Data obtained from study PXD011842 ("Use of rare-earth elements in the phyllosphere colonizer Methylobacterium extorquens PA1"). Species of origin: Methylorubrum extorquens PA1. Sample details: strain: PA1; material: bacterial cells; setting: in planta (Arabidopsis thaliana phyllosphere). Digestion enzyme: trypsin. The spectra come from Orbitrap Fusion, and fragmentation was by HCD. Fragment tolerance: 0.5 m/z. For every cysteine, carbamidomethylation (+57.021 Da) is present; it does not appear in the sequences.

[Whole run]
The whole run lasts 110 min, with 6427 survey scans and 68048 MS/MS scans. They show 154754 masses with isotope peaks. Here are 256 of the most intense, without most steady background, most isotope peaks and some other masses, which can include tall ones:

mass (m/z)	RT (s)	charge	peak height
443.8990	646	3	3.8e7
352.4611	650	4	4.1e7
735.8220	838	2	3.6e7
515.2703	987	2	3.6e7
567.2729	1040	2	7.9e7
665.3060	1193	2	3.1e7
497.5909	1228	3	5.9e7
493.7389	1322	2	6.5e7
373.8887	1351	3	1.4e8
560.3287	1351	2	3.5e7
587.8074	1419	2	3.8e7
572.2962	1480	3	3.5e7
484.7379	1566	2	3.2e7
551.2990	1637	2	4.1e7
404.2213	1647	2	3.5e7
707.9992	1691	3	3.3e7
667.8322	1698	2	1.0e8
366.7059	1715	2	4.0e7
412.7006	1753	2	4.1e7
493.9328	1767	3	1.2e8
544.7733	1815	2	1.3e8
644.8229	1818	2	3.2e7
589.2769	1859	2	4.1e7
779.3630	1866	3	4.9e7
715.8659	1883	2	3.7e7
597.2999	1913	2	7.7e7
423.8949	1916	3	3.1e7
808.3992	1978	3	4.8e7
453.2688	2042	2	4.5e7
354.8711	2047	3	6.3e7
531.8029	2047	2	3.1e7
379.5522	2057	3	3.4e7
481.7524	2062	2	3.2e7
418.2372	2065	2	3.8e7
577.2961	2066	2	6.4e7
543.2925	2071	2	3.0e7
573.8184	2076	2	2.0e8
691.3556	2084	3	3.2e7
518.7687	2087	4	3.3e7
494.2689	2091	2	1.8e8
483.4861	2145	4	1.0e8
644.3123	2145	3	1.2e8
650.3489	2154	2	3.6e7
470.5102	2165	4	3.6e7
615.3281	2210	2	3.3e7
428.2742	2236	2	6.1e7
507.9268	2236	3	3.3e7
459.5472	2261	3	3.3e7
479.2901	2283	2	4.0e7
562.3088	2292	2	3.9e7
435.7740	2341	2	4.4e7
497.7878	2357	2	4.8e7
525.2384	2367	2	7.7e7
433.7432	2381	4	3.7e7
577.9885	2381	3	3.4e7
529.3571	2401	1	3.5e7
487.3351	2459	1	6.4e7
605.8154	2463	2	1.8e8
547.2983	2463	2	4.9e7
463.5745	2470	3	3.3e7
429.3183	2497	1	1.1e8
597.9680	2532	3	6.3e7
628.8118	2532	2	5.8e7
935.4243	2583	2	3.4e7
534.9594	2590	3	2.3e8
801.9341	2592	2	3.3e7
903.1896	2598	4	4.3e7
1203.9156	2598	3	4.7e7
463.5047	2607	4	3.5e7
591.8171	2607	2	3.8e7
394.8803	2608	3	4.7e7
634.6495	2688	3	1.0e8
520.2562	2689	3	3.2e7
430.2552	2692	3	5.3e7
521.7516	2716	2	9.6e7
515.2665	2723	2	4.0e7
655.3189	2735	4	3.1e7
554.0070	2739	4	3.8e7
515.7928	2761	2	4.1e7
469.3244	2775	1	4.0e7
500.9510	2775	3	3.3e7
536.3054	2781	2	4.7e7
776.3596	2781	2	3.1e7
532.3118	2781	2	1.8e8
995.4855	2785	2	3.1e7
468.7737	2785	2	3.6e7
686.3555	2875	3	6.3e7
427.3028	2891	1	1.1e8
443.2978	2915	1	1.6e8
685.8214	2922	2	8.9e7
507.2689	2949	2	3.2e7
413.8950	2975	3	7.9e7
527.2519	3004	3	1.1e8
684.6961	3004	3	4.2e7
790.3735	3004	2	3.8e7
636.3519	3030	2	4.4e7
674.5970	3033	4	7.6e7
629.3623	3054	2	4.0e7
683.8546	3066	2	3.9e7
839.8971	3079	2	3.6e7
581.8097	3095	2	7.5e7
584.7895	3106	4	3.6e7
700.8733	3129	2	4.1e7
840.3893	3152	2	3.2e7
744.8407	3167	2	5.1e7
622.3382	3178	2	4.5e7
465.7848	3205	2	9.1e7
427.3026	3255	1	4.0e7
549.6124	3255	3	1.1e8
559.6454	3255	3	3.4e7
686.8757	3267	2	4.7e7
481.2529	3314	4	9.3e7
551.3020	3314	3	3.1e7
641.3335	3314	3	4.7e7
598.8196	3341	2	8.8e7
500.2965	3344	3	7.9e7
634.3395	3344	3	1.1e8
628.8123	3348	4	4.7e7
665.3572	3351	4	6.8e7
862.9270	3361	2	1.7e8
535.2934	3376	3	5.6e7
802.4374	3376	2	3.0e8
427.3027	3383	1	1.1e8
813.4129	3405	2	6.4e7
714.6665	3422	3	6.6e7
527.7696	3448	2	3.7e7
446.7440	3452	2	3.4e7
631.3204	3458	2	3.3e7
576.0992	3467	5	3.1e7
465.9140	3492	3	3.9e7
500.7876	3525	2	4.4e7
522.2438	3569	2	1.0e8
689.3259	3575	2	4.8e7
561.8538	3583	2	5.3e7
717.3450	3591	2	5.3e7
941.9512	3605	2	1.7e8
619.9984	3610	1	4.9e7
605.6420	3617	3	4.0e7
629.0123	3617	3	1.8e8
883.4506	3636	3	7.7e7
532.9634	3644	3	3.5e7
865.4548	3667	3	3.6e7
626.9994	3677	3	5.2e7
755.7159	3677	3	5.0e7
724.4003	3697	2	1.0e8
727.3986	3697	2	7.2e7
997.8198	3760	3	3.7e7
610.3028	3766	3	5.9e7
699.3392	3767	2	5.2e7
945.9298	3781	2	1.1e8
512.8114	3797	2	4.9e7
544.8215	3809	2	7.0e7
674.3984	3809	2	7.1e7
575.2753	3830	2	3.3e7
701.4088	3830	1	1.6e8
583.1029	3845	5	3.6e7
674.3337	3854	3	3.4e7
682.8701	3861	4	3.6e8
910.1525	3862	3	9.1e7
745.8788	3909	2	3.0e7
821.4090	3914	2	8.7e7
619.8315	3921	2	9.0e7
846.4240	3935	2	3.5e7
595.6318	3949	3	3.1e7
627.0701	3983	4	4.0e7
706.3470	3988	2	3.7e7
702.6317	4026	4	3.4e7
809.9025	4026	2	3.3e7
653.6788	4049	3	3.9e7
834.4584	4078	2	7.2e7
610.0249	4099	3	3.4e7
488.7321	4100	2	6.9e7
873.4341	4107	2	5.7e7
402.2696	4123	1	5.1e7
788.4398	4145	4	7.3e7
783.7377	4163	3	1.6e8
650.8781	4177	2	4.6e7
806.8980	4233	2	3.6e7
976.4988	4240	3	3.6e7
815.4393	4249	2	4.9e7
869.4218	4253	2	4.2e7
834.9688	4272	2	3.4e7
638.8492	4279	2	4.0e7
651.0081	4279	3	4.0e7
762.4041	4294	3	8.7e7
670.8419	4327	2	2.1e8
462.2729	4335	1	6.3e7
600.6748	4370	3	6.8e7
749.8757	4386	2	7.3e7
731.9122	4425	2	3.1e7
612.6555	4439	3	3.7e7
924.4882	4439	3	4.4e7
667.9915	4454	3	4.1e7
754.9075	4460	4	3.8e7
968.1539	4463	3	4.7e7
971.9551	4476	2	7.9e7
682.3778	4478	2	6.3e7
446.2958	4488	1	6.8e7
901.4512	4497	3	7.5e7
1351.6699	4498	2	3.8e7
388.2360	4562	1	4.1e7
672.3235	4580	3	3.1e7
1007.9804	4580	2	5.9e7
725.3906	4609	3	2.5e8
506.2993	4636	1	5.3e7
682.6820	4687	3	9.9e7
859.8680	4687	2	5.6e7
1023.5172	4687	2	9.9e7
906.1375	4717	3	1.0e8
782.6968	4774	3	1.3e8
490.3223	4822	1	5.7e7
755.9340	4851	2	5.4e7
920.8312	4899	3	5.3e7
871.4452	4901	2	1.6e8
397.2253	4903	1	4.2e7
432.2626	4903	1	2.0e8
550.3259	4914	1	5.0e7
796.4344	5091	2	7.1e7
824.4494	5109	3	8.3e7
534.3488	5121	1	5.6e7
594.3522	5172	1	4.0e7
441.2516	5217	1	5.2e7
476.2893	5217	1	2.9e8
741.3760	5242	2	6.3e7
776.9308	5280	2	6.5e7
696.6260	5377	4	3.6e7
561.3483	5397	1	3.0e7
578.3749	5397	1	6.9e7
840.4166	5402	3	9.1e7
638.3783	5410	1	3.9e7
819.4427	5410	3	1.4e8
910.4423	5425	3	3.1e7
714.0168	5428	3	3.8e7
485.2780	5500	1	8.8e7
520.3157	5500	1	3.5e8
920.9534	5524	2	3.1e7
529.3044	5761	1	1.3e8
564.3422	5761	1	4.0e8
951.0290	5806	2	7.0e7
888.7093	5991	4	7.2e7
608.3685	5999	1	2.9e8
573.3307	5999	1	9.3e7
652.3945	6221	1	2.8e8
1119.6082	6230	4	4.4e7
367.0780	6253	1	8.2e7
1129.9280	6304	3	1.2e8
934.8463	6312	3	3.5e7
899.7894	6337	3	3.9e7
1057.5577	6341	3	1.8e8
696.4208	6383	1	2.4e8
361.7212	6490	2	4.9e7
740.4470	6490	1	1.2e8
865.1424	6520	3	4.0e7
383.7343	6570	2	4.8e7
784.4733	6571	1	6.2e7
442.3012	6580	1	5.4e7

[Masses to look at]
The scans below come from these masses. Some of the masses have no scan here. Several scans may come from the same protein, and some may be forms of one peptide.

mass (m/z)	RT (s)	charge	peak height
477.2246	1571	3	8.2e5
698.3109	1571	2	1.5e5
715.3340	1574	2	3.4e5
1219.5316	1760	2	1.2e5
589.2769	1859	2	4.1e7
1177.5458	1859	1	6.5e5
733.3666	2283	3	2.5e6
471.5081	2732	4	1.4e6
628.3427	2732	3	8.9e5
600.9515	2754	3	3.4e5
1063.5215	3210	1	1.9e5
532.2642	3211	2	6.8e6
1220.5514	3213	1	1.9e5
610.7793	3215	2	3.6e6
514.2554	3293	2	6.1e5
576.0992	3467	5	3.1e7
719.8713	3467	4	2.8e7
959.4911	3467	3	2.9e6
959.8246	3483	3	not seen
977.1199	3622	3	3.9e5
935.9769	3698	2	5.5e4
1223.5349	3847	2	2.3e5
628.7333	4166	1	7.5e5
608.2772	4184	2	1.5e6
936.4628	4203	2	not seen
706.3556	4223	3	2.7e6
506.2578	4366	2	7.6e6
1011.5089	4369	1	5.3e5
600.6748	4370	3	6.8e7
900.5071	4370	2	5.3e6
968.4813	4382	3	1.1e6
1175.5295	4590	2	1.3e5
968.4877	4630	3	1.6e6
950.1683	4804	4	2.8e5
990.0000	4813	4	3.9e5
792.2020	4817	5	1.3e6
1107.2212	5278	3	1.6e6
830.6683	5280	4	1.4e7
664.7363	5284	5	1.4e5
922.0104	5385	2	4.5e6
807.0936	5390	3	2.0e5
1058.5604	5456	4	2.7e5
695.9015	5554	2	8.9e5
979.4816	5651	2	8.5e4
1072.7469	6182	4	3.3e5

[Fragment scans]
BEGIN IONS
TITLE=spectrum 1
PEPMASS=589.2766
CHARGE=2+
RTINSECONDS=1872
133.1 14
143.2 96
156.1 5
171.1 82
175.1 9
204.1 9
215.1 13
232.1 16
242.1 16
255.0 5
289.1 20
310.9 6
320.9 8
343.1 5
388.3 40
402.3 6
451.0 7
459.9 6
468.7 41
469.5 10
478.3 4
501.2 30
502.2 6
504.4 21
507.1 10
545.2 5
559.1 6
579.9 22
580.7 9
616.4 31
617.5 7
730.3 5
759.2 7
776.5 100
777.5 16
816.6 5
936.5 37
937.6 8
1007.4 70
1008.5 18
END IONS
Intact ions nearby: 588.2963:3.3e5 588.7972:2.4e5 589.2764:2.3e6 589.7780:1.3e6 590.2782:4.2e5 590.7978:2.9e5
Matched peaks:
175.1 y1
289.1 y2
388.3 y3
501.2 y4
616.4 y5
776.5 y6
936.5 y7
468.7 y7^2
1007.4 y8
504.4 y8^2
171.1 b2
242.1 b3
402.3 b4
459.9 y7-18^2
143.2 a2
502.2 y4 M+1
617.5 y5 M+1
777.5 y6 M+1
937.6 y7 M+1
1008.5 y8 M+1
Matches:
1. AVACCDLVNR (99%)

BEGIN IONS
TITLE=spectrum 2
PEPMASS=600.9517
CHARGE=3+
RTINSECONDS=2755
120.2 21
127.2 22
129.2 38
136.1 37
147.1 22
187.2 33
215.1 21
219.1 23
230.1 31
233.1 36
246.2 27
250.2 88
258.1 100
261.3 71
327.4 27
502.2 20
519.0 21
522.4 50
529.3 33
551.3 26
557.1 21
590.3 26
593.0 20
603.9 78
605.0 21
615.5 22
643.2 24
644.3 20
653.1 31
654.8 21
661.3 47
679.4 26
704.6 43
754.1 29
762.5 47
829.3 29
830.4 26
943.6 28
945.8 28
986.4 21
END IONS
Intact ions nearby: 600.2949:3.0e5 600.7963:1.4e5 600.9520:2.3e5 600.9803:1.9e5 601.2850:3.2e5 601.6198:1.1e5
Matched peaks:
147.1 y1
261.3 y2
502.2 y4
945.8 y8
603.9 y10^2
661.3 y11^2
762.5 y13^2
943.6 b8
129.2 y1-18
250.2 a2
120.2 imm F
136.1 imm Y
Matches:
1. NYDSN[Deamidated]NFSDLKQINK (75%)
2. NYDSNN[Deamidated]FSDLKQINK (15%)
The peaks do not settle the modification site.

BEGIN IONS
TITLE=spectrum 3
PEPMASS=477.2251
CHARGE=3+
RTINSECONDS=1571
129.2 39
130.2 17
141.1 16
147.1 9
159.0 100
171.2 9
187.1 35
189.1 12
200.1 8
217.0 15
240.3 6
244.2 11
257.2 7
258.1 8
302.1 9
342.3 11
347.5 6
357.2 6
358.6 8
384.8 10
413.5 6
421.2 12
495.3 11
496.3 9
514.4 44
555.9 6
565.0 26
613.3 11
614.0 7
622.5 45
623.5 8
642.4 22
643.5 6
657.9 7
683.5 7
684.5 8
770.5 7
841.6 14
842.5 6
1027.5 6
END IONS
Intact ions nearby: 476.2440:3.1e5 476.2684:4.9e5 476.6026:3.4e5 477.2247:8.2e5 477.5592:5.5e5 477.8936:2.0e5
Matched peaks:
147.1 y1
495.3 y4
642.4 y5
770.5 y6
841.6 y7
1027.5 y9
514.4 y9^2
565.0 y10^2
622.5 y11^2
657.9 y12^2
187.1 b2
302.1 b3
129.2 y1-18
257.2 y2-18
555.9 y10-18^2
613.3 y11-18^2
159.0 a2
421.2 y7^2 or y3-17
643.5 y5 M+1
842.5 y7 M+1
Matches:
1. DADTGEAKFGYQK (99%)

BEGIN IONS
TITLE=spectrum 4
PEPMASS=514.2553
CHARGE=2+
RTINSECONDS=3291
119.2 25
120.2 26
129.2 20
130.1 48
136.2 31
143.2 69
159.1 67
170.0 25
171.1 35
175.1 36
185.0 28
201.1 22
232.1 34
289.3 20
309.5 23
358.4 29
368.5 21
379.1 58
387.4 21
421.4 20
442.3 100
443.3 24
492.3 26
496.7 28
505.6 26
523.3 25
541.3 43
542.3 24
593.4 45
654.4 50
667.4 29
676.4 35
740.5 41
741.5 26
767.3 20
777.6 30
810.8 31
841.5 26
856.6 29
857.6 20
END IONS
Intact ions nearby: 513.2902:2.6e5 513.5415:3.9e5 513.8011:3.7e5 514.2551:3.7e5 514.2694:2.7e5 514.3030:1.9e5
Matched peaks:
175.1 y1
232.1 y2
379.1 y3
492.3 y4
593.4 y5
740.5 y6
841.5 y7
421.4 y7^2
120.2 imm F
Matches:
1. WTM[Oxidation]TIFGR (99%)

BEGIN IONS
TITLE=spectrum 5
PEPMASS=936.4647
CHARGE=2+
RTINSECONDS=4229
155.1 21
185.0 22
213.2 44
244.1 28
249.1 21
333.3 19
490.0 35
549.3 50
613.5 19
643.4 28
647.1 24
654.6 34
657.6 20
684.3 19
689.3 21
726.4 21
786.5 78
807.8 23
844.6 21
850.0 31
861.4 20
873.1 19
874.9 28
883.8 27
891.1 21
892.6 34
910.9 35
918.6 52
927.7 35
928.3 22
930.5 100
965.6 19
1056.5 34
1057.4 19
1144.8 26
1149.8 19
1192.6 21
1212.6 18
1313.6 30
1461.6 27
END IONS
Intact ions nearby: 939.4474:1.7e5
Matched peaks:
333.3 y3
549.3 y5
1056.5 y9
1313.6 y11
657.6 y11^2
213.2 b2
185.0 a2
927.7 parent-18^2
928.3 parent-17^2
1057.4 y9 M+1
Matches:
1. VLAQFEQFCTVSESVK (90%)

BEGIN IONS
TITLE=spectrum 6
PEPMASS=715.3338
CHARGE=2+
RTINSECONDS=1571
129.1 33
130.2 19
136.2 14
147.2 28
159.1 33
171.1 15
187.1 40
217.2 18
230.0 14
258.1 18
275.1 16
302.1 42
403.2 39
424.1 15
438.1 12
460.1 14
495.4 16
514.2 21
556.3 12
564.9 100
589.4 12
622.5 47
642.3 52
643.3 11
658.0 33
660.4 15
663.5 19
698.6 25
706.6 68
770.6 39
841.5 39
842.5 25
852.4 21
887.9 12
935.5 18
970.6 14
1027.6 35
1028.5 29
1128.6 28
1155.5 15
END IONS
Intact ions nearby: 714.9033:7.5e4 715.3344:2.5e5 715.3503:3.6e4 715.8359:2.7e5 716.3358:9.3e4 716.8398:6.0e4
The same neutral mass as scan 3, at another charge and at about the same time. Recurring here: that scan's y1, y4, y6, y7, y9, y10^2, y11^2 and y12^2.
Matched peaks:
147.2 y1
275.1 y2
495.4 y4
770.6 y6
841.5 y7
970.6 y8
1027.6 y9
1128.6 y10
564.9 y10^2
622.5 y11^2
658.0 y12^2
187.1 b2
302.1 b3
403.2 b4
460.1 b5
589.4 b6
660.4 b7
935.5 b9
1155.5 b11
129.1 y1-18
159.1 a2
706.6 parent-18^2
136.2 imm Y
842.5 y7 M+1
1028.5 y9 M+1
Matches:
1. DADTGEAKFGYQK (99%)

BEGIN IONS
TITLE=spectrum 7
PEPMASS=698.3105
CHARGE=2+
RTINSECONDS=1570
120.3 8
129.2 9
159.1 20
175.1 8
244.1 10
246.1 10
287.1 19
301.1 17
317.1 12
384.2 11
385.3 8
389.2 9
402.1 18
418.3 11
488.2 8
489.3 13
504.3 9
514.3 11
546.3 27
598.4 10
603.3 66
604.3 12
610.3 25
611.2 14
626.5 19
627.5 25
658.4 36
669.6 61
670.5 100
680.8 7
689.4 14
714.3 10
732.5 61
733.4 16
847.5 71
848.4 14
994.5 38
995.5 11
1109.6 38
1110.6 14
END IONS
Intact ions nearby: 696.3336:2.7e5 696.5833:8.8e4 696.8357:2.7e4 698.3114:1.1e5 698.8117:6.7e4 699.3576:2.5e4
Matched peaks:
175.1 y1
246.1 y2
317.1 y3
418.3 y4
489.3 y5
546.3 y6
603.3 y7
732.5 y8
847.5 y9
994.5 y10
1109.6 y11
159.1 b2
287.1 b3
402.1 b4
714.3 y8-18
384.2 b4-18
689.4 parent-18^2
120.3 imm F
604.3 y7 M+1
733.4 y8 M+1
848.4 y9 M+1
995.5 y10 M+1
1110.6 y11 M+1
Matches:
1. TGQDFDEGGATAAR (99%)

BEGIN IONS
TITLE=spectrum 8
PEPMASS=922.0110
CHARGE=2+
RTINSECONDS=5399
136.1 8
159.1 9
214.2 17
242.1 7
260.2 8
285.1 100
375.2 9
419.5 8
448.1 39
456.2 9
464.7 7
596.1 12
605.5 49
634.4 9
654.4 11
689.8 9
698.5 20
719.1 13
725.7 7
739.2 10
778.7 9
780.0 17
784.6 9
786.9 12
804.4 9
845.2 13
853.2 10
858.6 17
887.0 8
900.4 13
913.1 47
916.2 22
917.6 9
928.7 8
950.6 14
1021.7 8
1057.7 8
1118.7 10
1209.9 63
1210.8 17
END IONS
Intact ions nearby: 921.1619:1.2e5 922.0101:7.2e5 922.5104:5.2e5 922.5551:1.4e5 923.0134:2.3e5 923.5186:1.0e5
Matched peaks:
260.2 y2
654.4 y6
1209.9 y12
605.5 y12^2
698.5 y13^2
780.0 y14^2
214.2 b2
285.1 b3
448.1 b4
634.4 b5
242.1 y2-18
913.1 parent-18^2
136.1 imm Y
159.1 imm W
1210.8 y12 M+1
Matches:
1. [Carbamyl]-GLAYWPGDGKTPALILK (40%)

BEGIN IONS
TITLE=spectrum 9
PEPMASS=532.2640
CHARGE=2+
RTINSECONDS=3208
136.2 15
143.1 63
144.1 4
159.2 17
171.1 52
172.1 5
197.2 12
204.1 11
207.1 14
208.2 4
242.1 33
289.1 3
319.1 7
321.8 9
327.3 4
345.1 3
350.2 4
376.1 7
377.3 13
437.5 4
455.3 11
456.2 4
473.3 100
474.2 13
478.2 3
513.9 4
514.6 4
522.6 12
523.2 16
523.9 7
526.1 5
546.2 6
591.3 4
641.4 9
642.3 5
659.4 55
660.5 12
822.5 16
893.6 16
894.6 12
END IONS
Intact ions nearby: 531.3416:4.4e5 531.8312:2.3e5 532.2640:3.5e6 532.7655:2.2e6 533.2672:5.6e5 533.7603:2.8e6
Matched peaks:
204.1 y2
319.1 y3
376.1 y4
473.3 y5
659.4 y6
822.5 y7
893.6 y8
171.1 b2
242.1 b3
591.3 b5
455.3 y5-18
641.4 y6-18
143.1 a2
377.3 a4
523.2 parent-18^2
136.2 imm Y
159.2 imm W
474.2 y5 M+1
660.5 y6 M+1
894.6 y8 M+1
Matches:
1. GLAYWPGDGK (99%)

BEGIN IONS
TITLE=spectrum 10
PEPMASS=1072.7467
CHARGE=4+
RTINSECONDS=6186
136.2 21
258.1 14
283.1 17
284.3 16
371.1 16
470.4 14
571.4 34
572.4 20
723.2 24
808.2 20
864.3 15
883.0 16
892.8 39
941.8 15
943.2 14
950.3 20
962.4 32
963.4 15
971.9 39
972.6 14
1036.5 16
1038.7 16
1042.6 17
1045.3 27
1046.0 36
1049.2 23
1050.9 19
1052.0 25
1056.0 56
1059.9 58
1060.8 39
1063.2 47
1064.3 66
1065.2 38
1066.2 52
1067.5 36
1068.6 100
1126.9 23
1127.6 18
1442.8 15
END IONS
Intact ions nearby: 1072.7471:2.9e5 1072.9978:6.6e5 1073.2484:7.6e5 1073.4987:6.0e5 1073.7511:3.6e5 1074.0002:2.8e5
Matched peaks:
723.2 y12^2
864.3 y15^2
943.2 y17^2
971.9 y18^2
1045.3 y19^2
1126.9 y20^2
1042.6 y28^3
1066.2 y29^3
962.4 b18^2
1068.6 parent-18^4
136.2 imm Y
Matches:
1. IGGGTNWGWYAYDPGTNLIYFGTGNPAPWNETMRPGDNK (60%)

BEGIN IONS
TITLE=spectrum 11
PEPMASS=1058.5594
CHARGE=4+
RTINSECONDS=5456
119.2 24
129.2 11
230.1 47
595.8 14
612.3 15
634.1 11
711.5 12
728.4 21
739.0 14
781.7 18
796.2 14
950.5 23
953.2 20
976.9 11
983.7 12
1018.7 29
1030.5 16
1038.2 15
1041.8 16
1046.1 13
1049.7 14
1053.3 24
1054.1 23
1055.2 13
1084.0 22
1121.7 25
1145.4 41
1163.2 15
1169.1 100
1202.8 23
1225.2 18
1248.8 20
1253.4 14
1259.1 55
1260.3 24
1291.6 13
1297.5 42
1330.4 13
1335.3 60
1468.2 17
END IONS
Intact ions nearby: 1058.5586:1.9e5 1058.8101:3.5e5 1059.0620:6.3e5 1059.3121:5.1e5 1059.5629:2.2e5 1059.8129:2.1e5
Matched peaks:
1248.8 y12
953.2 y18^2
1468.2 y27^2
1084.0 y30^3
1145.4 y32^3
1259.1 y36^3
230.1 b2
728.4 b7
983.7 b10
1297.5 b13
129.2 y1-18
612.3 b6-17
711.5 b7-17
Matches:
1. TQLDGNVAALNAETGETVWKVENSDIKVGSTLTIAPYVVK (90%)

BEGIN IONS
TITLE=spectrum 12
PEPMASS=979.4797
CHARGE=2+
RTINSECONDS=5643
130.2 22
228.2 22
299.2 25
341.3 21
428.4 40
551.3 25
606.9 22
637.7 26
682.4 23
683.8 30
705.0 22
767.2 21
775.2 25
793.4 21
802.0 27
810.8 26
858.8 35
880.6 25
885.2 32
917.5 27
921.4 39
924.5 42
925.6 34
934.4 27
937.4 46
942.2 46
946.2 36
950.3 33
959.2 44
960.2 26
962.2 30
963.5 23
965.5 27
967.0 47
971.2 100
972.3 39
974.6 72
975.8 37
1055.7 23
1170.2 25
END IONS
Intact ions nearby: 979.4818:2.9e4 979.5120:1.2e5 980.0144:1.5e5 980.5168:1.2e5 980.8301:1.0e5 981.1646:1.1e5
Matched peaks: nothing assigned
Matches: not identified

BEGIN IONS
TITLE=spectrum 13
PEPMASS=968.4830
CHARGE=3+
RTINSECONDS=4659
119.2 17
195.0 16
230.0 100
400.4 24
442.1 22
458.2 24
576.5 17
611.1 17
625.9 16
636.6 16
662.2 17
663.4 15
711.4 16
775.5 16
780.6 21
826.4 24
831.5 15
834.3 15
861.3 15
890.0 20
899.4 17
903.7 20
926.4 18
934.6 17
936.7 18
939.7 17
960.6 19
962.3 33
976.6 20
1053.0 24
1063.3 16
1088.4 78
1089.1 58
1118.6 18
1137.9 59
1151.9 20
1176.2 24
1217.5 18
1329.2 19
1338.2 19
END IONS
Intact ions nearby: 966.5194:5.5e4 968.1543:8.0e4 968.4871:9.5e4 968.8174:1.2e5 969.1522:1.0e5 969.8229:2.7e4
Matched peaks:
1118.6 y9
1217.5 y10
903.7 y16^2
1053.0 y19^2
1088.4 y20^2
1137.9 y21^2
230.0 b2
458.2 b4
400.4 b8^2
711.4 b7-17
962.3 parent-18^3
Matches:
1. TQLDGNVAALN[Deamidated]AETGETVWKVENSDIK (70%)

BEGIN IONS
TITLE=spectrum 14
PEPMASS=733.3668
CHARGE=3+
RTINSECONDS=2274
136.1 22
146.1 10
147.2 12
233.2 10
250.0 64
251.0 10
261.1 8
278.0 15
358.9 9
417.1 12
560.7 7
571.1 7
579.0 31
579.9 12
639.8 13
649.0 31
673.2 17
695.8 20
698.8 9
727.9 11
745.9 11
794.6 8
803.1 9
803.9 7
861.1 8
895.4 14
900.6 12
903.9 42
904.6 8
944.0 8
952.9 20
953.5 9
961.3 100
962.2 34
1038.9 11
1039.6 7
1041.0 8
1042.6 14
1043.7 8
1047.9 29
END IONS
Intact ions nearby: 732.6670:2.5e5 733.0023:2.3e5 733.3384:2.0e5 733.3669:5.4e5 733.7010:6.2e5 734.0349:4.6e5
Matched peaks:
147.2 y1
417.1 y4
900.6 y8
571.1 y10^2
745.9 y13^2
803.1 y14^2
903.9 y16^2
961.3 y17^2
1042.6 y18^2
278.0 b2
261.1 b2-17
1039.6 b9-18
250.0 a2
136.1 imm Y
Matches:
1. NYDSNNFSDLKQINKGNVK (99%)

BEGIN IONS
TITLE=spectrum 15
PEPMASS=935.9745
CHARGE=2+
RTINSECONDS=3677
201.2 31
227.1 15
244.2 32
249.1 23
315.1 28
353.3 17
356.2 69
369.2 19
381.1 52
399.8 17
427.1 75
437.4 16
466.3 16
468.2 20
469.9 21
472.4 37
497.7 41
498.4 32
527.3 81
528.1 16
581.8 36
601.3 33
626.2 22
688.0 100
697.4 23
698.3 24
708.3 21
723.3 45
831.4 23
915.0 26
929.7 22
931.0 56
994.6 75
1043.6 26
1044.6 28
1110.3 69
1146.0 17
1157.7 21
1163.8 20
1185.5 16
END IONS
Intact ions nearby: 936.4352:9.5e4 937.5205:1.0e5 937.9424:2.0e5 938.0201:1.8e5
Matched peaks:
472.4 y4
601.3 y5
831.4 y7
1043.6 y9
201.2 b2
369.2 b4-17
697.4 b7-18
698.3 b7-17
Matches:
1. AEQGETVLIVDDEPTVR (90%)

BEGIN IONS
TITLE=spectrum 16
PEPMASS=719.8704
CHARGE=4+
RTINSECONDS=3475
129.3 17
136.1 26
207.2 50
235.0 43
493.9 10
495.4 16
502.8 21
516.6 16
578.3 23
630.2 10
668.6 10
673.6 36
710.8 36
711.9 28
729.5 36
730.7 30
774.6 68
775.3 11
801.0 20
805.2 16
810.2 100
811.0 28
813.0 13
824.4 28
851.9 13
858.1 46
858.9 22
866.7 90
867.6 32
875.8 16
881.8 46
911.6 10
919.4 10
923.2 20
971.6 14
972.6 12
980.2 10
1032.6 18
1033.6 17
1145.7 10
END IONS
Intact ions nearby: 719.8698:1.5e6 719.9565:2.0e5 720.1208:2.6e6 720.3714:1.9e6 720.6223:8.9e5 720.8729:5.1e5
Matched peaks:
495.4 y4
729.5 y6
971.6 y8
673.6 y11^2
774.6 y13^2
810.2 y14^2
866.7 y15^2
578.3 y15^3
923.2 y16^2
805.2 y21^3
824.4 y22^3
858.1 y23^3
881.8 y24^3
235.0 b2
919.4 b9
1032.6 b10
1145.7 b11
630.2 b12^2
801.0 y14-18^2
207.2 a2
129.3 y1-18 or y2-18^2
516.6 y13^3 or b10^2
136.1 imm Y
Matches:
1. AYATGPDKDLLLASDFNIKNPHYGQK (99%)

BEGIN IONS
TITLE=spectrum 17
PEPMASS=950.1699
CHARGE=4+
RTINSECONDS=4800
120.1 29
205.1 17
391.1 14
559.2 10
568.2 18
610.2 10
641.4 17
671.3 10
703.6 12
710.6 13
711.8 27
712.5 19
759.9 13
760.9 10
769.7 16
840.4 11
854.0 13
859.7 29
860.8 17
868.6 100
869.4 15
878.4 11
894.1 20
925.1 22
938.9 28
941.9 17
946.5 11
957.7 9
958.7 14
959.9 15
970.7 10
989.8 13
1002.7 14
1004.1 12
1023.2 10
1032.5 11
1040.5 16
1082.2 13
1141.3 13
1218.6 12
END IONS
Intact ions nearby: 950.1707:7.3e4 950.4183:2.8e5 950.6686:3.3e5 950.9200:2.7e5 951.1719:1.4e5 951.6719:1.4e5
Matched peaks: nothing assigned
Matches: none found

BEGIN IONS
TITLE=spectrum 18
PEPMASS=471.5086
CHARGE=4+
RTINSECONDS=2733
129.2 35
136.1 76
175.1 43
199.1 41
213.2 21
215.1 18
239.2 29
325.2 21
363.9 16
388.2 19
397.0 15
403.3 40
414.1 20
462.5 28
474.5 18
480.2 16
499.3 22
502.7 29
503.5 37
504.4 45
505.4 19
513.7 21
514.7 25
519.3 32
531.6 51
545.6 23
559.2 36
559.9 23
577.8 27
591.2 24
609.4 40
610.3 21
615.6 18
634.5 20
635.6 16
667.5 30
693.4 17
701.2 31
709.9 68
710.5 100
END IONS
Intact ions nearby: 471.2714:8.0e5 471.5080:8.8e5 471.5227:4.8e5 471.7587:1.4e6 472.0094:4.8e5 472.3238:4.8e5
Matched peaks:
175.1 y1
403.3 y3
504.4 y4
667.5 y5
709.9 y12^2
474.5 b8^2
559.2 b10^2
199.1 a2
136.1 imm Y
505.4 y4 M+1
Matches:
1. LLTHPDRNGIVYTLDR (99%)

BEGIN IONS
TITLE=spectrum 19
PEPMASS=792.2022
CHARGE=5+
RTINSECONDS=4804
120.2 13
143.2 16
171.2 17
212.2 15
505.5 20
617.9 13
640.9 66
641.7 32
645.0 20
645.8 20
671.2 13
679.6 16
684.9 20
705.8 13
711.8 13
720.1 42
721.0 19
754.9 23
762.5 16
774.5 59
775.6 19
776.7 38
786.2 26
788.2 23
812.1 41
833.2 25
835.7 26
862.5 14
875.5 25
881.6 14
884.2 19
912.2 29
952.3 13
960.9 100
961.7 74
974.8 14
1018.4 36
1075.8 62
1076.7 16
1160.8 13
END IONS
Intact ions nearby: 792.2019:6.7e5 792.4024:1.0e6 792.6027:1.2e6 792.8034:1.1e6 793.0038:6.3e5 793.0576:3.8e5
Matched peaks:
881.6 y8
505.5 y9^2
720.1 y12^2
776.7 y13^2
833.2 y14^2
960.9 y17^2
640.9 y17^3
1018.4 y18^2
1160.8 y21^2
774.5 y21^3
812.1 y22^3
835.7 y23^3
862.5 b7-18
912.2 y16^2 or y25-18^3
1075.8 y19^2 or y29^3
120.2 imm F
Matches:
1. MYIHTSFPNNTFALGLDDPGTILWQDKPKQNPAAR (90%)

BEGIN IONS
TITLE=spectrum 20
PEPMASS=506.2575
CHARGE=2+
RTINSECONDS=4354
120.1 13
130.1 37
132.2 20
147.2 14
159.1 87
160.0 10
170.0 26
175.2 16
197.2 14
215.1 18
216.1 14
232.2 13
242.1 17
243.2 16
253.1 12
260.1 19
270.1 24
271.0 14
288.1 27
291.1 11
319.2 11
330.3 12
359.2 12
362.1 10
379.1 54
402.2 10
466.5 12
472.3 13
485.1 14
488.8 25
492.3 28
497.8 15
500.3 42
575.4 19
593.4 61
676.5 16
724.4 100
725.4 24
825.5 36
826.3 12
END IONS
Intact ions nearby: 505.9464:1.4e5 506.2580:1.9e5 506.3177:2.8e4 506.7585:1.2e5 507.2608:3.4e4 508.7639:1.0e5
Compared with scan 4, this peptide measures about 16.00 Da lighter. The peaks in common include that scan's y1, y2, y3, y4 and y5. Shifted by that mass: that scan's y6 to 724.4, y7 to 825.5.
Matched peaks:
175.2 y1
232.2 y2
379.1 y3
492.3 y4
593.4 y5
724.4 y6
825.5 y7
288.1 b2
215.1 y2-17
575.4 y5-18
270.1 b2-18
260.1 a2
120.1 imm F
725.4 y6 M+1
826.3 y7 M+1
Matches:
1. WTMTIFGR (99%)

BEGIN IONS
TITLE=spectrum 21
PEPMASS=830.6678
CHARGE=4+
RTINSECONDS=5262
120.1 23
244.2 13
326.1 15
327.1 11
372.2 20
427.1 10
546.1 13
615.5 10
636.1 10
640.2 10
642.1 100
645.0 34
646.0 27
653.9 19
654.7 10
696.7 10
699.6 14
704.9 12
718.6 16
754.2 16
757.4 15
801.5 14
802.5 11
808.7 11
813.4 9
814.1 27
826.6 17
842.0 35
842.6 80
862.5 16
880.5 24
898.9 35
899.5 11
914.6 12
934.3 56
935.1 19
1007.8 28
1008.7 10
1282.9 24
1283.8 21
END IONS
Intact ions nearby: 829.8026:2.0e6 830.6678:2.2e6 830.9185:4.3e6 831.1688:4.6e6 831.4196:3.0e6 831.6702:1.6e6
Compared with scan 19, this peptide measures about 637.33 Da lighter. Shifted by that mass, divided by the ion's charge: scan 19's y8 to 244.2 (y2 here), y17^2 to 642.1 (y11^2 here), y18^2 to 699.6 (y12^2 here), y21^2 to 842.0 (y15^2 here).
Matched peaks:
244.2 y2
372.2 y3
615.5 y5
801.5 y6
914.6 y7
1282.9 y11
642.1 y11^2
699.6 y12^2
813.4 y14^2
842.0 y15^2
898.9 y16^2
934.3 y17^2
1007.8 y18^2
880.5 b7
653.9 b11^2
862.5 b7-18
645.0 b11-18^2
826.6 parent-18^4
120.1 imm F
1283.8 y11 M+1
Matches:
1. MYIHTSFPNNTFALGLDDPGTILWQDKPK (99%)

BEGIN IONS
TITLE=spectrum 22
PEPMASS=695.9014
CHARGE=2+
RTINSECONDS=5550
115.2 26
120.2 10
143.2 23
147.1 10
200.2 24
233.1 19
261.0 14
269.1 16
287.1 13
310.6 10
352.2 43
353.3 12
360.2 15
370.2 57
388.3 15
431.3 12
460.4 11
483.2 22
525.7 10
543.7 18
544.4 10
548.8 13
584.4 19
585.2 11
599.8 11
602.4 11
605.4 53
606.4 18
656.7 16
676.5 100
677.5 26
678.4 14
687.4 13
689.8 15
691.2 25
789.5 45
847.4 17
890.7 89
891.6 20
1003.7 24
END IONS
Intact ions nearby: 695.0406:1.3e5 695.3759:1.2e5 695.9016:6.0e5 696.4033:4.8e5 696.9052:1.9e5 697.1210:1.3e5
Matched peaks:
147.1 y1
605.4 y5
676.5 y6
789.5 y7
890.7 y8
1003.7 y9
143.2 b1
200.2 b2
287.1 b3
388.3 b4
602.4 b6
269.1 b3-18
370.2 b4-18
483.2 b5-18
584.4 b6-18
115.2 a1
360.2 a4
606.4 y5 M+1
677.5 y6 M+1
891.6 y8 M+1
Matches:
1. [Carbamyl]-VGSTLTIAPYVVK (90%)

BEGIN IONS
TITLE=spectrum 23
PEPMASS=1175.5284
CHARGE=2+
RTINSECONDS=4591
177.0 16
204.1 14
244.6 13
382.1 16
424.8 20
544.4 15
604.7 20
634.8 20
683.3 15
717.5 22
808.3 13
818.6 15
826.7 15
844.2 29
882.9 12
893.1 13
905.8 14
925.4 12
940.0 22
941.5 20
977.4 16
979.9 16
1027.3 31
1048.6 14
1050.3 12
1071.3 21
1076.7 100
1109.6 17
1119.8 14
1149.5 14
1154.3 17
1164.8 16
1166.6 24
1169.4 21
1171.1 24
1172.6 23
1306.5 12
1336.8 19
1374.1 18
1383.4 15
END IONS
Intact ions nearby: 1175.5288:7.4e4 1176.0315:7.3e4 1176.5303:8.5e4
Matched peaks:
1306.5 y12
1076.7 y18^2
1172.6 b10
808.3 b14^2
941.5 y16-18^2
1027.3 b8-17
1166.6 parent-18^2
Matches:
1. TPHDEWDYAGVNVMMLSEQK (90%)

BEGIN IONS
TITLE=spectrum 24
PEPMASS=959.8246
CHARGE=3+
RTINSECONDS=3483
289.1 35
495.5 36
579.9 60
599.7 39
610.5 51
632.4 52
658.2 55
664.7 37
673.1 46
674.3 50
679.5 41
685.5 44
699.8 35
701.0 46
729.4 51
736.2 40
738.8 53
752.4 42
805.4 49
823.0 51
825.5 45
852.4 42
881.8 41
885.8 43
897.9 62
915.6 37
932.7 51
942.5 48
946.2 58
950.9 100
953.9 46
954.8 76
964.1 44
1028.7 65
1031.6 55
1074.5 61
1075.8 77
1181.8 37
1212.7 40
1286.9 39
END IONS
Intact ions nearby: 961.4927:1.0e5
Matched peaks: nothing assigned
Matches: unknown

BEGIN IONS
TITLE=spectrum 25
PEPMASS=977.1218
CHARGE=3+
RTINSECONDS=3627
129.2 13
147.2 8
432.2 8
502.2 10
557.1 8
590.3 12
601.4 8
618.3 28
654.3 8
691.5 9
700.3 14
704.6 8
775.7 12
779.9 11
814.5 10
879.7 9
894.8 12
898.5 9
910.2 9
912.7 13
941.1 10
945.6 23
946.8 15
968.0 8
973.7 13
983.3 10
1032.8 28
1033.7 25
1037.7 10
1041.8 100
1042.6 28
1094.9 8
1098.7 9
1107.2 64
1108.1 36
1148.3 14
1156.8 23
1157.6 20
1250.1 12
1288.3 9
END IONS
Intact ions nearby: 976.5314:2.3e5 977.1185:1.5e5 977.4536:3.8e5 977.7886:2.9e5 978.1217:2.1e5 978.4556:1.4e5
Matched peaks:
147.2 y1
502.2 y4
945.6 y8
1041.8 y18^2
1107.2 y19^2
1156.8 y20^2
1250.1 y21^2
432.2 b4
618.3 b5
129.2 y1-18
1032.8 y18-18^2
700.3 b6-17
590.3 a5
704.6 y12^2 or b12^2
946.8 y8 M+1
Matches:
1. SDDNWVMPGKNYDSNNFSDLKQINK (90%)

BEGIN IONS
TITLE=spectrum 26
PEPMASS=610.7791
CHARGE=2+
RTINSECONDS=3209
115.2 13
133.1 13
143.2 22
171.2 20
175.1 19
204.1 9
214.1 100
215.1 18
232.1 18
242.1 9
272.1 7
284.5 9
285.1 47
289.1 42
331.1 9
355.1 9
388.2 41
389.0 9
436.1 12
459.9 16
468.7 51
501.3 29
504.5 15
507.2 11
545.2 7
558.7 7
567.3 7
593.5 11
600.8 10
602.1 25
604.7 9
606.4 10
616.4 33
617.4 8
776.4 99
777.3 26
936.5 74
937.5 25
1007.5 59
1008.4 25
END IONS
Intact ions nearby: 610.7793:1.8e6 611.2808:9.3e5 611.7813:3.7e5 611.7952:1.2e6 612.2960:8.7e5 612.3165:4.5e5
Against scan 1, the neutral mass is about 43.00 Da heavier. Recurring here: scan 1's y3, y4, y5, y6, y7, y7^2, y8 and y8^2. Shifted by that mass: that scan's b2 to 214.1, b3 to 285.1.
Matched peaks:
175.1 y1
289.1 y2
388.2 y3
501.3 y4
616.4 y5
776.4 y6
936.5 y7
468.7 y7^2
1007.5 y8
504.5 y8^2
115.2 b1
214.1 b2
285.1 b3
272.1 y2-17
459.9 y7-18^2
602.1 parent-18^2
389.0 y3 M+1
617.4 y5 M+1
777.3 y6 M+1
937.5 y7 M+1
1008.4 y8 M+1
Matches:
1. [Carbamyl]-AVACCDLVNR (90%)

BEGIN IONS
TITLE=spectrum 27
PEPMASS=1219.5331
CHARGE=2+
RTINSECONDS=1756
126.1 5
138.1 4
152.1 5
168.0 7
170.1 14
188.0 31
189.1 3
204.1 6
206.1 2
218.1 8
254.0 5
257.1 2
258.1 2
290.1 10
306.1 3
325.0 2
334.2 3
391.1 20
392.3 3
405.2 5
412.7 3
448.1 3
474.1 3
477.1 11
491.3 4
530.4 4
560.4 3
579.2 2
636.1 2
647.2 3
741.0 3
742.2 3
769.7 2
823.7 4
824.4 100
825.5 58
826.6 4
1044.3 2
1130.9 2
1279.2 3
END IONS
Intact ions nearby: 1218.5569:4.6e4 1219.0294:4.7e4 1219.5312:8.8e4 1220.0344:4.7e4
Matched peaks: nothing assigned
Matches: none found

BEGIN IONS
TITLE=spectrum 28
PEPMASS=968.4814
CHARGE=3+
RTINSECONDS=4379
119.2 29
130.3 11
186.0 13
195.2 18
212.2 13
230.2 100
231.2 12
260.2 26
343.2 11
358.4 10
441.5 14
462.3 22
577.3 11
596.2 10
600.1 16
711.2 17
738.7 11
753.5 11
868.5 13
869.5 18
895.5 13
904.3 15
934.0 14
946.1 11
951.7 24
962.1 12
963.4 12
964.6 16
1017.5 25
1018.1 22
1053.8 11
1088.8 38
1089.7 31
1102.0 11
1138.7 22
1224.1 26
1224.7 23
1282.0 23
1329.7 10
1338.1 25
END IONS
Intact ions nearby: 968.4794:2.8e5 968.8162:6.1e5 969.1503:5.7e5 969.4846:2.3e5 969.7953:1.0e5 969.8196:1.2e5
Matched peaks:
260.2 y2
462.3 y4
577.3 y5
753.5 y13^2
868.5 y15^2
904.3 y16^2
1017.5 y18^2
1088.8 y20^2
1224.1 y23^2
1338.1 y25^2
230.2 b2
343.2 b3
212.2 b2-18
Matches:
1. TQLDGNVAALNAETGETVWKVEN[Deamidated]SDIK (90%)

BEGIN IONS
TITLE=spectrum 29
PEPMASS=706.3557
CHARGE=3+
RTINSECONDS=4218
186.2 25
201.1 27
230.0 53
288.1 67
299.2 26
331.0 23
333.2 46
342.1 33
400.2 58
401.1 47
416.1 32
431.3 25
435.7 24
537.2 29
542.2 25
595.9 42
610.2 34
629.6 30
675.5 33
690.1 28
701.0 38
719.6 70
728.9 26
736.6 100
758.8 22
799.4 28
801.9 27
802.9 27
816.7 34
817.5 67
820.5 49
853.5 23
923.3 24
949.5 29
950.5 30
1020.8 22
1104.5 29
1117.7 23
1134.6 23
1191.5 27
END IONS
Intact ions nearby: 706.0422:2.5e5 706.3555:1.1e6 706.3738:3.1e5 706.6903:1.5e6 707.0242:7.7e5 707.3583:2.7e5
Matched peaks:
333.2 y2
820.5 y7
949.5 y8
1134.6 y10
801.9 y15^2
230.0 b2
629.6 b6
799.4 b8
853.5 b9-17
719.6 y6 or b15-18^2
Matches:
1. TQLDGNVAALNAETGETVWK (99%)

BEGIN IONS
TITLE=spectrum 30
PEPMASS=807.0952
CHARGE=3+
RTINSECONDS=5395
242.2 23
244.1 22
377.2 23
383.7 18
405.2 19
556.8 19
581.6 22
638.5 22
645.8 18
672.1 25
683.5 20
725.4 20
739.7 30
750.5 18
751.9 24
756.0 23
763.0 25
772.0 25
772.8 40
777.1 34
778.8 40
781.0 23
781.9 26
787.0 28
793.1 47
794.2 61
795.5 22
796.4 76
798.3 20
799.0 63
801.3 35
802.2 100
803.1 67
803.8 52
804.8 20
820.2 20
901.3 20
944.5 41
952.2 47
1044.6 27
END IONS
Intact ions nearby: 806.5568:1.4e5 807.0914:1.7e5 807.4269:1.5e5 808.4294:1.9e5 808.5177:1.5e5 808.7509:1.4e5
Matched peaks:
725.4 y7
1044.6 y10
787.0 y16^2
901.3 y18^2
242.2 b3
405.2 b4
581.6 b12^2
944.5 b9-18
377.2 a4
801.3 parent-18^3
Matches:
1. LAGYLTVEDGAATLTAFTAHAVAR (90%)

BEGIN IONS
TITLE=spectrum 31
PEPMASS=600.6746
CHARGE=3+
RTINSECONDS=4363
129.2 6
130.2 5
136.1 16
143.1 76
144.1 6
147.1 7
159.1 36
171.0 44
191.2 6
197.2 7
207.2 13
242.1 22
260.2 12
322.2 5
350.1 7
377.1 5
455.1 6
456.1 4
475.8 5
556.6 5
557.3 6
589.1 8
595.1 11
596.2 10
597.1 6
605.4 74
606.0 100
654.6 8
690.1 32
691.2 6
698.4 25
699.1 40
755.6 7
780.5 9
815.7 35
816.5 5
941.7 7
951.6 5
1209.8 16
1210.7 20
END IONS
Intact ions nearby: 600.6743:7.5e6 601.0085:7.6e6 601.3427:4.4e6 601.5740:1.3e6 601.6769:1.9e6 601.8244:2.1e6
Compared with scan 9, this peptide measures about 736.49 Da heavier. Recurring here: that scan's b2 and b3. Moved by the same mass: that scan's y5 to 1209.8 (y12 here).
Matched peaks:
147.1 y1
260.2 y2
557.3 y5
654.6 y6
755.6 y7
1209.8 y12
605.4 y12^2
698.4 y13^2
815.7 y15^2
171.0 b2
242.1 b3
129.2 y1-18
143.1 a2
595.1 parent-18^3
136.1 imm Y
159.1 imm W
Matches:
1. GLAYWPGDGKTPALILK (99%)

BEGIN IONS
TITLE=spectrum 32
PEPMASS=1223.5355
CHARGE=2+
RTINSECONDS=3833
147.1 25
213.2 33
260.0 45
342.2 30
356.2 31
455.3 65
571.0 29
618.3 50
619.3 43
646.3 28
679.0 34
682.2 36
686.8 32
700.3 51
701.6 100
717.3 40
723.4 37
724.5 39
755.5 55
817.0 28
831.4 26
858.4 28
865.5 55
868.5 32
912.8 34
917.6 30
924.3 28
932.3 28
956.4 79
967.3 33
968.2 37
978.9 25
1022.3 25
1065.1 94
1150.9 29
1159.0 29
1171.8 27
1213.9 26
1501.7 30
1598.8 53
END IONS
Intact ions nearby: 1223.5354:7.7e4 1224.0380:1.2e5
Compared with scan 25, this peptide measures about 483.29 Da lighter. Recurring here: that scan's b5 and y1. Moved by the same mass, divided by the ion's charge: that scan's y19^2 to 865.5 (y15^2 here).
Matched peaks:
147.1 y1
260.0 y2
723.4 y6
924.3 y8
1501.7 y13
1598.8 y14
865.5 y15^2
1065.1 y18^2
618.3 b5
717.3 b6
1150.9 b20^2
700.3 b6-17
831.4 b7-17
Matches:
1. SDDNWVMPGKNYDSNNFSDLK (90%)

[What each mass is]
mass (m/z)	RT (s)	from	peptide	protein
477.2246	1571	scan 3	DADTGEAKFGYQK	mxaF
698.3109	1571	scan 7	TGQDFDEGGATAAR	anmK
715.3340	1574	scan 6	DADTGEAKFGYQK	mxaF
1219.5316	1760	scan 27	unlabelled	-
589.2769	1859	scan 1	AVACCDLVNR	mxaF
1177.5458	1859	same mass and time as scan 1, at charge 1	AVACCDLVNR	mxaF
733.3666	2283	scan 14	NYDSNNFSDLKQINKGNVK	mxaF
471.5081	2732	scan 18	LLTHPDRNGIVYTLDR	mxaF
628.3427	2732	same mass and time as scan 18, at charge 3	LLTHPDRNGIVYTLDR	mxaF
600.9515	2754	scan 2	NYDSN[Deamidated]NFSDLKQINK (site uncertain)	mxaF
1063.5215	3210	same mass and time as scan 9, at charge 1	GLAYWPGDGK	mxaF
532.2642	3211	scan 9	GLAYWPGDGK	mxaF
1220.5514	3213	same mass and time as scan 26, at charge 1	[Carbamyl]-AVACCDLVNR	mxaF
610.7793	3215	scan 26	[Carbamyl]-AVACCDLVNR	mxaF
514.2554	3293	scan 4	WTM[Oxidation]TIFGR	mxaF
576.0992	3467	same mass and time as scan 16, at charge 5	AYATGPDKDLLLASDFNIKNPHYGQK	mxaF
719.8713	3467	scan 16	AYATGPDKDLLLASDFNIKNPHYGQK	mxaF
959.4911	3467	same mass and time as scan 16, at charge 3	AYATGPDKDLLLASDFNIKNPHYGQK	mxaF
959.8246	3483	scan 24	unlabelled	-
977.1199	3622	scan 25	SDDNWVMPGKNYDSNNFSDLKQINK	mxaF
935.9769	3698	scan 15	AEQGETVLIVDDEPTVR	histidine kinase (A0A2N9AKK6)
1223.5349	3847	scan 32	SDDNWVMPGKNYDSNNFSDLK	mxaF
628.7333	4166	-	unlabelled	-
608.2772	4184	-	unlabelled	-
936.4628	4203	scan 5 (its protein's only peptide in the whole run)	VLAQFEQFCTVSESVK	OsmC family protein (A0A1P8QJ76) (rests on one peptide)
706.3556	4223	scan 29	TQLDGNVAALNAETGETVWK	mxaF
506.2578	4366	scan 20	WTMTIFGR	mxaF
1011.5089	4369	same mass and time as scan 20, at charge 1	WTMTIFGR	mxaF
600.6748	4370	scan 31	GLAYWPGDGKTPALILK	mxaF
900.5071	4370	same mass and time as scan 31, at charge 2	GLAYWPGDGKTPALILK	mxaF
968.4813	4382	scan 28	TQLDGNVAALNAETGETVWKVEN[Deamidated]SDIK	mxaF
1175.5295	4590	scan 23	TPHDEWDYAGVNVMMLSEQK	mxaF
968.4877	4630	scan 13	TQLDGNVAALN[Deamidated]AETGETVWKVENSDIK (uncertain)	mxaF, if the peptide is right
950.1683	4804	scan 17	unlabelled	-
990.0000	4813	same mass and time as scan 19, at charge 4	MYIHTSFPNNTFALGLDDPGTILWQDKPKQNPAAR	mxaF
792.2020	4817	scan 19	MYIHTSFPNNTFALGLDDPGTILWQDKPKQNPAAR	mxaF
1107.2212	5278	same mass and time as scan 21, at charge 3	MYIHTSFPNNTFALGLDDPGTILWQDKPK	mxaF
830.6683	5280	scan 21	MYIHTSFPNNTFALGLDDPGTILWQDKPK	mxaF
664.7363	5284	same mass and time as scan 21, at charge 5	MYIHTSFPNNTFALGLDDPGTILWQDKPK	mxaF
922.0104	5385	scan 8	[Carbamyl]-GLAYWPGDGKTPALILK (only a guess)	mxaF, if the peptide is right
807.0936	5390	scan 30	LAGYLTVEDGAATLTAFTAHAVAR	anmK
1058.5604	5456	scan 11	TQLDGNVAALNAETGETVWKVENSDIKVGSTLTIAPYVVK	mxaF
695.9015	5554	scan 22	[Carbamyl]-VGSTLTIAPYVVK	mxaF
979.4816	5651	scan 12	unlabelled	-
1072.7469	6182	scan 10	IGGGTNWGWYAYDPGTNLIYFGTGNPAPWNETMRPGDNK (uncertain)	mxaF, if the peptide is right

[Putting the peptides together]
- Scans 1, 2, 3, 4, 6, 9, 11, 14, 16, 18, 19, 20, 21, 22, 23, 25, 26, 28, 29, 31 and 32: 18 peptides of Methanol dehydrogenase, alpha subunit (mxaF, A0A1P8QPB7, Methylorubrum extorquens). These scans cover residues 37-65, 92-193, 225-250, 303-343 and 352-367 of its 626 residues. Scans 8, 10 and 13 may belong here too.
- Scans 7 and 30: 2 peptides of Anhydro-N-acetylmuramic acid kinase (anmK, A0A1S1P6V3, Methylorubrum extorquens). These scans cover residues 220-233 and 267-290 of its 377 residues.